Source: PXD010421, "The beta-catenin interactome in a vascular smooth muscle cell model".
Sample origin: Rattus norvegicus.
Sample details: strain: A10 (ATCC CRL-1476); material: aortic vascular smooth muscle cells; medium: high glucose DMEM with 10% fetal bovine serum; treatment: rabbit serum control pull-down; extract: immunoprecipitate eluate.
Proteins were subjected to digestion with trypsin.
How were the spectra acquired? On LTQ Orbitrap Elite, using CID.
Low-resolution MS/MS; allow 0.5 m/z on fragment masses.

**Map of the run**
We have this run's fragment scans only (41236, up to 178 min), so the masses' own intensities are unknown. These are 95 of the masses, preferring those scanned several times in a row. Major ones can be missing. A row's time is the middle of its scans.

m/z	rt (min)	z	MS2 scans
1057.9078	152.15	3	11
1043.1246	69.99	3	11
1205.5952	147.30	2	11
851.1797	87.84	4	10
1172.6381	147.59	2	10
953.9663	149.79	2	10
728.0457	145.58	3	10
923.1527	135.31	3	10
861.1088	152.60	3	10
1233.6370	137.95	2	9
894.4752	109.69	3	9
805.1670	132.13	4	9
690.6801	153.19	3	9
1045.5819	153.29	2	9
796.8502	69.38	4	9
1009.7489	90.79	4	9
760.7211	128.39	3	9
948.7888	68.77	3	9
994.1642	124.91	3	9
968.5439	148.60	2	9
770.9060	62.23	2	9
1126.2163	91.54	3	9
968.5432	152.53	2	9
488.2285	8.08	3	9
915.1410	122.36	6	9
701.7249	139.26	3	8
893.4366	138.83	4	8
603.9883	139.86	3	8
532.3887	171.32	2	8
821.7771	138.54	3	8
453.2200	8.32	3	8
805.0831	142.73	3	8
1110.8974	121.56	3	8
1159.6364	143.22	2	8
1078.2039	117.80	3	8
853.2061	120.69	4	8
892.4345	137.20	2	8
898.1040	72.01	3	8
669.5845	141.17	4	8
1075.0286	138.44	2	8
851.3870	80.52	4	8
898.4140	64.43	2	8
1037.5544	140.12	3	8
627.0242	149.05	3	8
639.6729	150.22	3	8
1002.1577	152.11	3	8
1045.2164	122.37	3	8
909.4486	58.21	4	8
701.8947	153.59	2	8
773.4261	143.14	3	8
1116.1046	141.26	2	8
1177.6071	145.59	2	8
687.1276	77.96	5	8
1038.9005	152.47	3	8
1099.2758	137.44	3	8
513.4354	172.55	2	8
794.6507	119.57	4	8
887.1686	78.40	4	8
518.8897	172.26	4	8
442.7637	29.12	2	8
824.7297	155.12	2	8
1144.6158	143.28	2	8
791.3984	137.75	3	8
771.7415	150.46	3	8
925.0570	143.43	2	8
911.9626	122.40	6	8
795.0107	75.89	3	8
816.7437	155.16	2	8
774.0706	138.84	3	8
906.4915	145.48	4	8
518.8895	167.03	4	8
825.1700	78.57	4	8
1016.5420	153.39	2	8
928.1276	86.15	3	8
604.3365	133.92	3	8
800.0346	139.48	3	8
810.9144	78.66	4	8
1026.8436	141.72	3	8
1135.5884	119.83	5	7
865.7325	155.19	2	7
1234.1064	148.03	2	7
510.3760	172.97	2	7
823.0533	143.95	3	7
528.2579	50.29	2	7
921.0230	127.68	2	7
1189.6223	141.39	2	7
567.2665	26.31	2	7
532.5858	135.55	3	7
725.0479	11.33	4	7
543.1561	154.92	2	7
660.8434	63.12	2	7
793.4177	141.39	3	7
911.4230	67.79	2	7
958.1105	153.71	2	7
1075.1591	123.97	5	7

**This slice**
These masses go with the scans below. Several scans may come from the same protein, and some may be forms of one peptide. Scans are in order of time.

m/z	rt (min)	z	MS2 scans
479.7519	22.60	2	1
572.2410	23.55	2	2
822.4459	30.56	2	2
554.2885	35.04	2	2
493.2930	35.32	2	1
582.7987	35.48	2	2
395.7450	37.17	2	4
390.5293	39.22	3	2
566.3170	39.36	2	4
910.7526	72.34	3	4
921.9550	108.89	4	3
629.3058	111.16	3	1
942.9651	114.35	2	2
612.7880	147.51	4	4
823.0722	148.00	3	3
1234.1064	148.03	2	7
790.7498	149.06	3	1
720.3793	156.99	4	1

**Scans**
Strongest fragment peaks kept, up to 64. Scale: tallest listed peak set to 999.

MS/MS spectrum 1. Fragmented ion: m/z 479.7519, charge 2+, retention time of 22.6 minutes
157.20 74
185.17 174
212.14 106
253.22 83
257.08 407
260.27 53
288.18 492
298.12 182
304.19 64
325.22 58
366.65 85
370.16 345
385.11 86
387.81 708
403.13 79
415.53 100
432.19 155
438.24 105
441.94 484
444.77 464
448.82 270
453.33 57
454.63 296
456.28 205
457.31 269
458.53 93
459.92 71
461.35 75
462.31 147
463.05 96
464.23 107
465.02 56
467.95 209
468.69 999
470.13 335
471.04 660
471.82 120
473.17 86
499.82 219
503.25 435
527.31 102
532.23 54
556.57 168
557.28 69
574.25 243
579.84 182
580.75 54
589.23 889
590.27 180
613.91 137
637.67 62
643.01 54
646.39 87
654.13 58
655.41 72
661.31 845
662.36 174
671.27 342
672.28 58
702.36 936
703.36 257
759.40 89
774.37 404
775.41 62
ID: [+57.0215]-AQLGEDIR
Estimated confidence: 85%
Assigned peaks: 257.08: b2, 288.18: y2, 370.16: b3, 403.13: y3, 471.04: p-H2O++, 532.23: y4, 589.23: y5, 590.27: y5 M+1, 671.27: b6, 672.28: b6 M+1, 702.36: y6, 703.36: y6 M+1

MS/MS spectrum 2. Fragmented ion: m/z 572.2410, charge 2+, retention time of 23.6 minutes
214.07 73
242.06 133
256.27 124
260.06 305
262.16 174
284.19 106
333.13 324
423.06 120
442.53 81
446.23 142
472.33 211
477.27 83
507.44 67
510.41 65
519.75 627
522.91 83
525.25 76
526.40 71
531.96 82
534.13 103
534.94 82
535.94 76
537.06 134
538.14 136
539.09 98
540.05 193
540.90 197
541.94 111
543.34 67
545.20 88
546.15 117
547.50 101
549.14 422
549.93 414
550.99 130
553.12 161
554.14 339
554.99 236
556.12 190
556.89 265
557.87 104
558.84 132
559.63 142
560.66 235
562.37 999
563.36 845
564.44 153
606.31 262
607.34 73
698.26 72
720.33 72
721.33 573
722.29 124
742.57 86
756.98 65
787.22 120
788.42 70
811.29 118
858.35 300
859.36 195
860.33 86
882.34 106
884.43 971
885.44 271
ID: [+57.0215]-SDYDC[+57.0215]IASR
Estimated confidence: 65%
Other contenders: SD[+57.0215]YDC[+57.0215]IASR (confidence 10%)
Assigned peaks for the first candidate: 242.06: b2-H2O, 260.06: b2, 262.16: y2, 333.13: y3, 423.06: b3, 446.23: y4, 538.14: b4, 606.31: y5, 607.34: y5 M+1, 698.26: b5, 721.33: y6, 722.29: y6 M+1, 811.29: b6, 882.34: b7, 884.43: y7, 885.44: y7 M+1

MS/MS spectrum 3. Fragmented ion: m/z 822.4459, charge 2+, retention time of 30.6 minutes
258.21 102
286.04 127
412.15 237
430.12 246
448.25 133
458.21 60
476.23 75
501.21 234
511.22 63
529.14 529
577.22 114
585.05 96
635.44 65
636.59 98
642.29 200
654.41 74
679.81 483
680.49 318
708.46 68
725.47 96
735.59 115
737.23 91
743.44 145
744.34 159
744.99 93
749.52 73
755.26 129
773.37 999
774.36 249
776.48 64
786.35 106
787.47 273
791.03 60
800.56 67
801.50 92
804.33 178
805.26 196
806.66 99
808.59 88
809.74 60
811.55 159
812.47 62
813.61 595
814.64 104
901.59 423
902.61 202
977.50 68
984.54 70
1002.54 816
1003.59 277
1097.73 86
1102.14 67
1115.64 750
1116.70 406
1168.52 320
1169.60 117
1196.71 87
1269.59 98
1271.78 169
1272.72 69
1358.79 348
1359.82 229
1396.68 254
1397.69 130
ID: [+57.0215]-VESGVLTKPVEAETK
Estimated confidence: 85%
Assigned peaks: 258.21: a2, 286.04: b2, 412.15: b4-H2O, 430.12: b4, 448.25: y4, 501.21: a5, 511.22: b5-H2O, 529.14: b5, 577.22: y5, 636.59: y12++, 642.29: b6, 679.81: y13++, 743.44: b7, 744.34: y14++, 749.52: b14++, 773.37: y7, 774.36: y7 M+1, 813.61: p-H2O++, 901.59: y8, 902.61: y8 M+1, 984.54: y9-H2O, 1002.54: y9, 1003.59: y9 M+1, 1115.64: y10, 1116.70: y10 M+1, 1196.71: b11 or y11-H2O, 1271.78: y12, 1272.72: y12 M+1, 1358.79: y13, 1359.82: y13 M+1, 1396.68: b13, 1397.69: b13 M+1

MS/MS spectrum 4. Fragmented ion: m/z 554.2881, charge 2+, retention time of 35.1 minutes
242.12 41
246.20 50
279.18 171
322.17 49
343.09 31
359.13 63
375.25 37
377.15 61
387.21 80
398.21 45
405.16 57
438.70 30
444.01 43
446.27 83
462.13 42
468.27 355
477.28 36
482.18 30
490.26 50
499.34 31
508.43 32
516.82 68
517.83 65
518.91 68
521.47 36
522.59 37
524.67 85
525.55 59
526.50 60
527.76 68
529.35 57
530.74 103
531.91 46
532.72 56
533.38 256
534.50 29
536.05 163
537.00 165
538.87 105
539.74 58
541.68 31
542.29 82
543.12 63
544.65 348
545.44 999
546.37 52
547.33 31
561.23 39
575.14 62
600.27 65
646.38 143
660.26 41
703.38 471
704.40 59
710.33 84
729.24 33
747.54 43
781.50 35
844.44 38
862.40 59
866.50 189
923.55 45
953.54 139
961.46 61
ID: GPSYGLSAEVK
Estimated confidence: 99%
Assigned peaks: 242.12: b3, 246.20: y2, 375.25: y3, 377.15: a4, 387.21: b4-H2O, 405.16: b4, 446.27: y4, 462.13: b5, 468.27: y9-H2O++, 477.28: y9++, 533.38: y5, 534.50: y5 M+1, 545.44: p-H2O++, 646.38: y6, 703.38: y7, 704.40: y7 M+1, 844.44: b9-H2O, 862.40: b9, 866.50: y8, 953.54: y9, 961.46: b10

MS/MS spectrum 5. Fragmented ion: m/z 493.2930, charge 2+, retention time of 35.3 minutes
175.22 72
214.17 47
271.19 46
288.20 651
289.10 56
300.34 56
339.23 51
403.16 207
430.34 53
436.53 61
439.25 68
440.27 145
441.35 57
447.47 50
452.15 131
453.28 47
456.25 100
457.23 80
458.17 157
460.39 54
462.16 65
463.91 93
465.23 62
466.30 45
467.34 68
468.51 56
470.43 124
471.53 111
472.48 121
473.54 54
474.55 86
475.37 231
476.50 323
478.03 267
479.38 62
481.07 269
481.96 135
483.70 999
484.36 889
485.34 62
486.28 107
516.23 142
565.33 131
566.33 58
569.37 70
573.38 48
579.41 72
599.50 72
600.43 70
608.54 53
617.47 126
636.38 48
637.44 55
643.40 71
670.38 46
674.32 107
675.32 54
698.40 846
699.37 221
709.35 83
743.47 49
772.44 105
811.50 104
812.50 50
ID: [+57.0215]-RELIELR
Estimated confidence: 70%
Other contenders: RE[+57.0215]LIELR (confidence 5%)
Assigned peaks for the first candidate: 175.22: y1, 214.17: b1, 271.19: y2-NH3, 288.20: y2, 439.25: b3-NH3, 456.25: b3, 484.36: p-H2O++, 569.37: b4, 643.40: y5, 670.38: a5, 698.40: b5, 699.37: b5 M+1, 772.44: y6, 811.50: b6, 812.50: b6 M+1

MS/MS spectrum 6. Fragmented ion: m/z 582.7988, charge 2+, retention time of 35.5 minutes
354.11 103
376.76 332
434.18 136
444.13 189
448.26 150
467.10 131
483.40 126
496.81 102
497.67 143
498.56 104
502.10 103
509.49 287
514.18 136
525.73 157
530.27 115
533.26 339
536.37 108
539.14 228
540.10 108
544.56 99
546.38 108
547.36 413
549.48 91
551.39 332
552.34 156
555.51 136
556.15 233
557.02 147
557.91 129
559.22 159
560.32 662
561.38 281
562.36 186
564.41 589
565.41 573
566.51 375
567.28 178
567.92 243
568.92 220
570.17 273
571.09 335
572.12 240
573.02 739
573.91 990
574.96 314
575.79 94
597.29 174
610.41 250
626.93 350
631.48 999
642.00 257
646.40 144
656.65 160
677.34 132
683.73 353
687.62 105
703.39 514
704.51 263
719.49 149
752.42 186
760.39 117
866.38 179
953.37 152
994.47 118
ID: [+57.0215]-GPSYGLSAEVK
Estimated confidence: 30%
Assigned peaks: 444.13: b4-H2O, 533.26: y5, 573.91: p-H2O++, 646.40: y6, 703.39: y7, 704.51: y7 M+1, 719.49: b7, 866.38: y8, 953.37: y9

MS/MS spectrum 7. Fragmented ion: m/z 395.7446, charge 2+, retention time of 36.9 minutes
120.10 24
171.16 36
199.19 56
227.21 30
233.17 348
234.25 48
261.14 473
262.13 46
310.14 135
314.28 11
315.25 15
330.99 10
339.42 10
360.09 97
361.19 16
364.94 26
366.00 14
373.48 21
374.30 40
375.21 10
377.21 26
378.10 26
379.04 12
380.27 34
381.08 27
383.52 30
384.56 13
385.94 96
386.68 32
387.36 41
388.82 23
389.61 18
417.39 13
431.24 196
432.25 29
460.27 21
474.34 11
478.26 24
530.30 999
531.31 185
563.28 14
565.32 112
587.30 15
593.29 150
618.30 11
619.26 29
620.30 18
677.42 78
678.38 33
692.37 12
ID: no peptide assigned

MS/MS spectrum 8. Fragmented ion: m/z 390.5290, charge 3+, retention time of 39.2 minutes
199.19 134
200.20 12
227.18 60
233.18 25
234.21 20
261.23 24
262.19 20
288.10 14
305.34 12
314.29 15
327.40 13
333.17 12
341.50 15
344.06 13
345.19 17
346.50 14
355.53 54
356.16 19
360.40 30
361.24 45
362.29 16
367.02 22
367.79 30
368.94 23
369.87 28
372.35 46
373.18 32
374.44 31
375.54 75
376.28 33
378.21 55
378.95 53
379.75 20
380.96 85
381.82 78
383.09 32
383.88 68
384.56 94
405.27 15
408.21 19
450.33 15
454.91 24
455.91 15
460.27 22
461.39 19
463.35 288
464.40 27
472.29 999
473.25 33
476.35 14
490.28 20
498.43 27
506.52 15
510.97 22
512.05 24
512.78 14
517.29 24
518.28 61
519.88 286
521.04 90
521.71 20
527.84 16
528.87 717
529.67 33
ID: LLSNDEVTIK plus a calcium ion in place of two protons (+37.947 Da), site not determined
Estimated confidence: 90%
Assigned peaks: 199.19: a2, 227.18: b2, 361.24: y3, 362.29: y3 M+1, 384.56: p-H2O+++, 460.27: y4, 463.35: y8-H2O++, 472.29: y8++, 519.88: y9-H2O++, 528.87: y9++

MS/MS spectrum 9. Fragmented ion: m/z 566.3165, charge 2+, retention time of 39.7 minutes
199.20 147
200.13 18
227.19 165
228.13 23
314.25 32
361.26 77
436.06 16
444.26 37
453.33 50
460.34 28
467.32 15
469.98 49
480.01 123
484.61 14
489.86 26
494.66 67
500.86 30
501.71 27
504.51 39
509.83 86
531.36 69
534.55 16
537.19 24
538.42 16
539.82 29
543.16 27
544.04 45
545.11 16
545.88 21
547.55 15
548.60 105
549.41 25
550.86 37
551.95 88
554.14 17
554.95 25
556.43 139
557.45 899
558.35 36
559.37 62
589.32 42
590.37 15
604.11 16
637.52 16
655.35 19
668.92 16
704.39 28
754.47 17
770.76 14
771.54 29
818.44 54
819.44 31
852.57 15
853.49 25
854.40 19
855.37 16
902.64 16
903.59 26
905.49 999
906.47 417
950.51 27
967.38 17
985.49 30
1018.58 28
Against scan 8, the neutral mass is about 37.95 Da lighter. Recurring here: that scan's b2, y3 and y4. Shifted by that mass, divided by the ion's charge: scan 8's y8++ to 453.33, y9++ to 509.83.
ID: LLSNDEVTIK
Estimated confidence: 99%
Assigned peaks: 199.20: a2, 227.19: b2, 314.25: b3, 361.26: y3, 453.33: y8++, 460.34: y4, 509.83: y9++, 543.16: b5, 557.45: p-H2O++, 589.32: y5, 590.37: y5 M+1, 704.39: y6, 771.54: b7, 818.44: y7, 819.44: y7 M+1, 905.49: y8, 906.47: y8 M+1, 985.49: b9, 1018.58: y9

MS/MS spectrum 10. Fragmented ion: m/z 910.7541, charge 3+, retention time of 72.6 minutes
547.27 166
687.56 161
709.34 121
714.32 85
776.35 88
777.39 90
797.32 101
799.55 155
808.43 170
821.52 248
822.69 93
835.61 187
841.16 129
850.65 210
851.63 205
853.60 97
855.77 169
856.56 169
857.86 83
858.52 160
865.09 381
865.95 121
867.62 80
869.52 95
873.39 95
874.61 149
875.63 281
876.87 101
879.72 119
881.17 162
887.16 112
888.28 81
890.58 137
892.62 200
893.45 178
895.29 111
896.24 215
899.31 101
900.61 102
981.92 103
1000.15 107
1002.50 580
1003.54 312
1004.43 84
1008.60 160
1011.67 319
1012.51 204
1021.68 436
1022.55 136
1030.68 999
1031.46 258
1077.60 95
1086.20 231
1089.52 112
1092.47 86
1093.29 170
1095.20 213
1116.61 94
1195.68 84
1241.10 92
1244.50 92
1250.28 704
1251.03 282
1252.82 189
ID: LLDSLEPPGEPGPSTSIPENDTVDGR + a potassium ion in place of a proton (+37.956 Da) (site open)
Estimated confidence: 40%
Assigned peaks: 547.27: y5, 714.32: b14++, 776.35: y7, 808.43: b16++, 821.52: y16++, 865.09: b17++, 981.92: y19++, 1002.50: y9, 1003.54: y9 M+1, 1021.68: y20-H2O++, 1030.68: y20++, 1089.52: b10, 1092.47: b21++, 1095.20: y21++, 1250.28: b24++, 1252.82: y24++

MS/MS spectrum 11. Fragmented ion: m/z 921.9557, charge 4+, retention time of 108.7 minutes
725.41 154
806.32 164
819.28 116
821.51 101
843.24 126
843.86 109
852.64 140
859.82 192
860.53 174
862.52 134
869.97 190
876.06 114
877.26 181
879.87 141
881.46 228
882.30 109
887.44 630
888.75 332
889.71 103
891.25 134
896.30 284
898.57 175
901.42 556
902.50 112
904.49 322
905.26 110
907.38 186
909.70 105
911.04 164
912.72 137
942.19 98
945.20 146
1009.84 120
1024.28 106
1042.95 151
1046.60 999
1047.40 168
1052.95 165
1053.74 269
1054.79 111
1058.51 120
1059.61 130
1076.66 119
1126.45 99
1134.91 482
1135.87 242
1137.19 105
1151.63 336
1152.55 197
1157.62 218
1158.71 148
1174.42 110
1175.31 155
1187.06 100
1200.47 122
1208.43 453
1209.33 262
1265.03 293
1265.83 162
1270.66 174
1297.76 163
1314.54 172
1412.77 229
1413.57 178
ID: YPSSNPESPVVIFYSEIGHEEFSNIHHQLISK
Estimated confidence: 90%
Assigned peaks: 725.41: y6, 862.52: y7, 888.75: y15++, 945.20: y16++, 1009.84: y17++, 1046.60: y27+++, 1052.95: y18++ or b19++, 1058.51: b10, 1134.91: y19++, 1151.63: b30+++, 1157.62: b11, 1158.71: b11 M+1, 1208.43: y20++, 1270.66: b12

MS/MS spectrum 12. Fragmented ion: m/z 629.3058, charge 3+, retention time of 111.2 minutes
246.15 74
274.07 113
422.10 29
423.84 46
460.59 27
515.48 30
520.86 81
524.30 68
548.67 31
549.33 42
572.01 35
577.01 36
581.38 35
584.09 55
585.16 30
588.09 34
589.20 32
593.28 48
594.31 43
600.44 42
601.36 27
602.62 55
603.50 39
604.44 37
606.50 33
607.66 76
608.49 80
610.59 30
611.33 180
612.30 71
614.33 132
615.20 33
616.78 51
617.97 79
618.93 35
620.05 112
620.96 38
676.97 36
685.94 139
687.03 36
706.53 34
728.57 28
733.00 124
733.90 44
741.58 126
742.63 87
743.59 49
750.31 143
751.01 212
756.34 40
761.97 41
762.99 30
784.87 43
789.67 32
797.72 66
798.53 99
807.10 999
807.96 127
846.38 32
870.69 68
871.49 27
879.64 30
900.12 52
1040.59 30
ID: no confident match

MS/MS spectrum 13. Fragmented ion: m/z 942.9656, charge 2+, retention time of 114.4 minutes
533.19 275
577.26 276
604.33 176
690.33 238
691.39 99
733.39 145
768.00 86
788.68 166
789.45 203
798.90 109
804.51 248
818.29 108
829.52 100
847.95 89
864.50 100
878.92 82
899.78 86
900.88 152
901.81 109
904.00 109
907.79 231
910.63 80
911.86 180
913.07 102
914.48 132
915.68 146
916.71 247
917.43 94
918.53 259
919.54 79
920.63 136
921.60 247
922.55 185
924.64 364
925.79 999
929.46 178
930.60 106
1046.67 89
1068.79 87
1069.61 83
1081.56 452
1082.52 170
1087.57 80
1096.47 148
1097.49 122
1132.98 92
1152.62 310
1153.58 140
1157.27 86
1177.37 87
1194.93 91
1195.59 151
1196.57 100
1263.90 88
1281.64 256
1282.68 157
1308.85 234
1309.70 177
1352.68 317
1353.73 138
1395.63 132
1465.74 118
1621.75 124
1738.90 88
ID: [+57.0215]-FSQLAEAYEVLSDEVK
Estimated confidence: 75%
Assigned peaks: 533.19: b4, 577.26: y5, 604.33: b5, 690.33: y6, 691.39: y6 M+1, 733.39: b6, 789.45: y7, 804.51: b7, 918.53: y8, 919.54: y8 M+1, 1081.56: y9, 1082.52: y9 M+1, 1096.47: b9, 1097.49: b9 M+1, 1152.62: y10, 1153.58: y10 M+1, 1195.59: b10, 1196.57: b10 M+1, 1281.64: y11, 1282.68: y11 M+1, 1352.68: y12, 1353.73: y12 M+1, 1395.63: b12, 1465.74: y13, 1621.75: b14-H2O, 1738.90: b15

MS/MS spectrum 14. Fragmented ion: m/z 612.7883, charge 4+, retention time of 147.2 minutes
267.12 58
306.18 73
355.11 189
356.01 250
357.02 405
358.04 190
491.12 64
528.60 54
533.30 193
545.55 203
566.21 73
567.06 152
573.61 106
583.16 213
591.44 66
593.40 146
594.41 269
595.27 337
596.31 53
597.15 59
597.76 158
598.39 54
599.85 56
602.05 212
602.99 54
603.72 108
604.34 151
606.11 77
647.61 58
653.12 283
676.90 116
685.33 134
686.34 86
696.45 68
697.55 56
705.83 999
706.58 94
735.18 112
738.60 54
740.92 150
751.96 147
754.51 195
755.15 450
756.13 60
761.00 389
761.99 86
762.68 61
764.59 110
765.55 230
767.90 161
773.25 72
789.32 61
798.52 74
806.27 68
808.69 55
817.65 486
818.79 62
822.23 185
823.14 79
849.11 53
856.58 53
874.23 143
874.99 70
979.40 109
ID: WFSAPLLLEASEFLAEDSQEK with a calcium ion in place of two protons (+37.947 Da) (unlocalised)
Estimated confidence: 90%
Assigned peaks: 306.18: a2, 491.12: y4, 735.18: y6, 751.96: y13-H2O++, 761.00: y13++, 765.55: b13++, 789.32: y7-NH3, 806.27: y7, 817.65: y14++, 822.23: b14++, 874.23: y15++, 979.40: b17++ or y17++

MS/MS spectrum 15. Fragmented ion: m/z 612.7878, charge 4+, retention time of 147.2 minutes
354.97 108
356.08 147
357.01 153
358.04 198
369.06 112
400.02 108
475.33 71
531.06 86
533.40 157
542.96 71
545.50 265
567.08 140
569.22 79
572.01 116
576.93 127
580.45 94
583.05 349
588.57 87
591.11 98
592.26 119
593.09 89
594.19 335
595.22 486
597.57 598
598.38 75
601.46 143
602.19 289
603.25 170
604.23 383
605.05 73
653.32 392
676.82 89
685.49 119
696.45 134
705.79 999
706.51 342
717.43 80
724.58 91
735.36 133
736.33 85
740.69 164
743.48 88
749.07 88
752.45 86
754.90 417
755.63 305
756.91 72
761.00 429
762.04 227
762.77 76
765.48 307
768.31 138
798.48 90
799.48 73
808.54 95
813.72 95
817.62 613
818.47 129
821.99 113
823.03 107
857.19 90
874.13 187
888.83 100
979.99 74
ID: WFSAPLLLEASEFLAEDSQEK with a calcium ion in place of two protons (+37.947 Da); the site is not settled
Estimated confidence: 40%
Assigned peaks: 696.45: y12++, 717.43: y6-H2O, 735.36: y6, 761.00: y13++, 765.48: b13++, 817.62: y14++, 821.99: b14++, 874.13: y15++

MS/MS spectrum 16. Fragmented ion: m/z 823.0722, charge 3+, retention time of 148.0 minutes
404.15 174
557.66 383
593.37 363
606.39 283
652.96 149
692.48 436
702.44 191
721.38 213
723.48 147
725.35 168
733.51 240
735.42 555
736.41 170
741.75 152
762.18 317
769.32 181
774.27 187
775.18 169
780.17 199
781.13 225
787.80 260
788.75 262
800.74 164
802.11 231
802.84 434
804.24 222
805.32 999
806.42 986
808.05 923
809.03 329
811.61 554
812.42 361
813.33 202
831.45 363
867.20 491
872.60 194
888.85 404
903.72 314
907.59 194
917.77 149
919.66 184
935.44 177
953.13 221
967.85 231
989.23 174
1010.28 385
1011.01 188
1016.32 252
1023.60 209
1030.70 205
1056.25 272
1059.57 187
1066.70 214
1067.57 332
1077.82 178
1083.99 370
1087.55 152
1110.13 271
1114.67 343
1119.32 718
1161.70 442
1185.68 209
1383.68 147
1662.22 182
ID: unknown

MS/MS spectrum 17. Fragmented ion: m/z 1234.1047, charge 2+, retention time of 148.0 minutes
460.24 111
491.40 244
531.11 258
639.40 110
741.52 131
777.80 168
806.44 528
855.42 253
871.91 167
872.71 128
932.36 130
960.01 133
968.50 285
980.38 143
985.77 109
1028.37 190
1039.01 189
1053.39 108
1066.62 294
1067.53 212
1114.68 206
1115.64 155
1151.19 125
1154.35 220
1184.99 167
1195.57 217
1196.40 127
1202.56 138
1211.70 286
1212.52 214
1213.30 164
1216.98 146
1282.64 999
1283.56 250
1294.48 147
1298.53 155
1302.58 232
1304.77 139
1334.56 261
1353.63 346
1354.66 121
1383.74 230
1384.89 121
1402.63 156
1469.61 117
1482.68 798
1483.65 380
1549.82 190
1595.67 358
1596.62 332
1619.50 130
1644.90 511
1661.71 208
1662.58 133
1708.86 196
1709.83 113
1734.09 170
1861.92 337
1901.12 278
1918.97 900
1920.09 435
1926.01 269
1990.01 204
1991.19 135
ID: [+57.0215]-WFSAPLLLEASEFLAEDSQEK
Estimated confidence: 45%
Assigned peaks: 460.24: b3-H2O, 491.40: y4, 806.44: y7, 960.01: y17++, 968.50: b8-NH3, 1039.01: y19++, 1066.62: y9, 1067.53: y9 M+1, 1114.68: b9, 1115.64: b9 M+1, 1195.57: y10, 1196.40: y10 M+1, 1282.64: y11, 1283.56: y11 M+1, 1353.63: y12, 1354.66: y12 M+1, 1383.74: b12-H2O, 1384.89: b12-H2O M+1, 1482.68: y13, 1483.65: y13 M+1, 1595.67: y14, 1596.62: y14 M+1, 1708.86: y15, 1709.83: y15 M+1, 1861.92: b16, 1918.97: y17, 1920.09: y17 M+1, 1990.01: y18, 1991.19: y18 M+1

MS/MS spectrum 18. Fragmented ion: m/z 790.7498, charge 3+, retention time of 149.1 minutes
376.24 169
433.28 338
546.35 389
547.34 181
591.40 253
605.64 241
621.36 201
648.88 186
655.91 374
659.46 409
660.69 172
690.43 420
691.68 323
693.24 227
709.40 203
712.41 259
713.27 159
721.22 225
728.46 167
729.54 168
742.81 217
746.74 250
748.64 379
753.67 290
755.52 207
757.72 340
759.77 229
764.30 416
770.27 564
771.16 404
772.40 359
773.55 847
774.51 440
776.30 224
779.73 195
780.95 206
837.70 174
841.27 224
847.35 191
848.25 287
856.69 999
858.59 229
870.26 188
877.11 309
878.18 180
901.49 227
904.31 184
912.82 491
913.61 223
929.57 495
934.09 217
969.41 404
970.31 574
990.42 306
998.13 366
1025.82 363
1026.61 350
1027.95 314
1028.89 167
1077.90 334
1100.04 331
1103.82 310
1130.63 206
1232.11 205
ID: [+57.0215]-DGADIHSDLFISIAQAILGGTAK
Estimated confidence: 25%
Other contenders: DGADIH[+57.0215]SDLFISIAQAILGGTAK (confidence 5%)
Assigned peaks for the first candidate: 376.24: y4, 433.28: y5, 546.35: y6, 547.34: y6 M+1, 621.36: b11++, 659.46: y7, 712.41: y8-H2O or b13-H2O++, 856.69: b16++, 858.59: y9, 912.82: b17++ or y18-H2O++, 929.57: y10, 969.41: b18++, 998.13: b19++, 1100.04: y22++

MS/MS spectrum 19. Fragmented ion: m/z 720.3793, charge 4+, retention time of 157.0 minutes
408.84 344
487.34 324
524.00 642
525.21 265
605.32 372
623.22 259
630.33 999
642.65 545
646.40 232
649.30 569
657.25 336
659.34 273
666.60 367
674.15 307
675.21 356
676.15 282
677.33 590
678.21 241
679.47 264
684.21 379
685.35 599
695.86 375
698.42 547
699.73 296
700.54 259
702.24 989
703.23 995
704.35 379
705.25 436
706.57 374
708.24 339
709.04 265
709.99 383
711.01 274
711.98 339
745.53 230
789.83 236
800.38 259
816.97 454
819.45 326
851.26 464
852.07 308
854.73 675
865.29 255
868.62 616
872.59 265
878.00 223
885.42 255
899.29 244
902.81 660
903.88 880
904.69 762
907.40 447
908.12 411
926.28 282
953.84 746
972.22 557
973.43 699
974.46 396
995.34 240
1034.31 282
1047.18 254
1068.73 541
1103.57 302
ID: TALLDAAGVASLLTTAEAVVTEIPKEEK, carrying a calcium ion in place of two protons (+37.947 Da) at an undetermined site
Estimated confidence: 40%
Assigned peaks: 630.33: y5, 649.30: b14++, 699.73: b15++, 854.73: b18++, 865.29: y25+++ or b10-H2O, 872.59: y7, 903.88: b19++, 953.84: b20++, 973.43: y8, 974.46: y8 M+1, 1034.31: y19++, 1068.73: b22++

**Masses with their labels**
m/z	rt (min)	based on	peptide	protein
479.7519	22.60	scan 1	[+57.0215]-AQLGEDIR	Tfg
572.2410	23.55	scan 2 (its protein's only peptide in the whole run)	[+57.0215]-SDYDC[+57.0215]IASR (uncertain)	Ddx3y, if the peptide is right (rests on one peptide)
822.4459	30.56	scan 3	[+57.0215]-VESGVLTKPVEAETK	-
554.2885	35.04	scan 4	GPSYGLSAEVK	Cnn2
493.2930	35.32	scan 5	[+57.0215]-RELIELR (uncertain)	Tfg, if the peptide is right
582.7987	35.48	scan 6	[+57.0215]-GPSYGLSAEVK (only a guess)	Cnn2, if the peptide is right
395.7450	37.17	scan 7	unassigned	-
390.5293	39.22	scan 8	LLSNDEVTIK, carrying a calcium ion in place of two protons (+37.947 Da) at an undetermined site	Tfg
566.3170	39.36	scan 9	LLSNDEVTIK	Tfg
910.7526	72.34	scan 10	LLDSLEPPGEPGPSTSIPENDTVDGR plus a potassium ion in place of a proton (+37.956 Da), site not determined (only a guess)	Tfg, if the peptide is right
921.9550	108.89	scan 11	YPSSNPESPVVIFYSEIGHEEFSNIHHQLISK	Uggt1
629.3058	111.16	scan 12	unassigned	-
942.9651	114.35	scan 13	[+57.0215]-FSQLAEAYEVLSDEVK (uncertain)	Dnaja3, if the peptide is right
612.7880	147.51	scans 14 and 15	WFSAPLLLEASEFLAEDSQEK with a calcium ion in place of two protons (+37.947 Da); the site is not settled	Uggt1
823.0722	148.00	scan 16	unassigned	-
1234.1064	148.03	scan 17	[+57.0215]-WFSAPLLLEASEFLAEDSQEK (only a guess)	Uggt1, if the peptide is right
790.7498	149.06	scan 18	[+57.0215]-DGADIHSDLFISIAQAILGGTAK (only a guess)	Dnaja3, if the peptide is right
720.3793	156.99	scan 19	TALLDAAGVASLLTTAEAVVTEIPKEEK with a calcium ion in place of two protons (+37.947 Da); the site is not settled (only a guess)	Hspd1, if the peptide is right

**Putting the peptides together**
- Scans 1, 8 and 9: 2 peptides of RCG52996, isoform CRA_a (Tfg, Q6AYR1). These scans cover residues 15-22 and 48-57 of its 398 residues. Scans 5 and 10 may belong here too.
- Scans 11 and 14: 2 peptides of UDP-glucose:glycoprotein glucosyltransferase 1 (Uggt1, Q9JLA3). These scans cover residues 55-75 and 186-217 of its 1551 residues. Scans 15 and 17 may belong here too.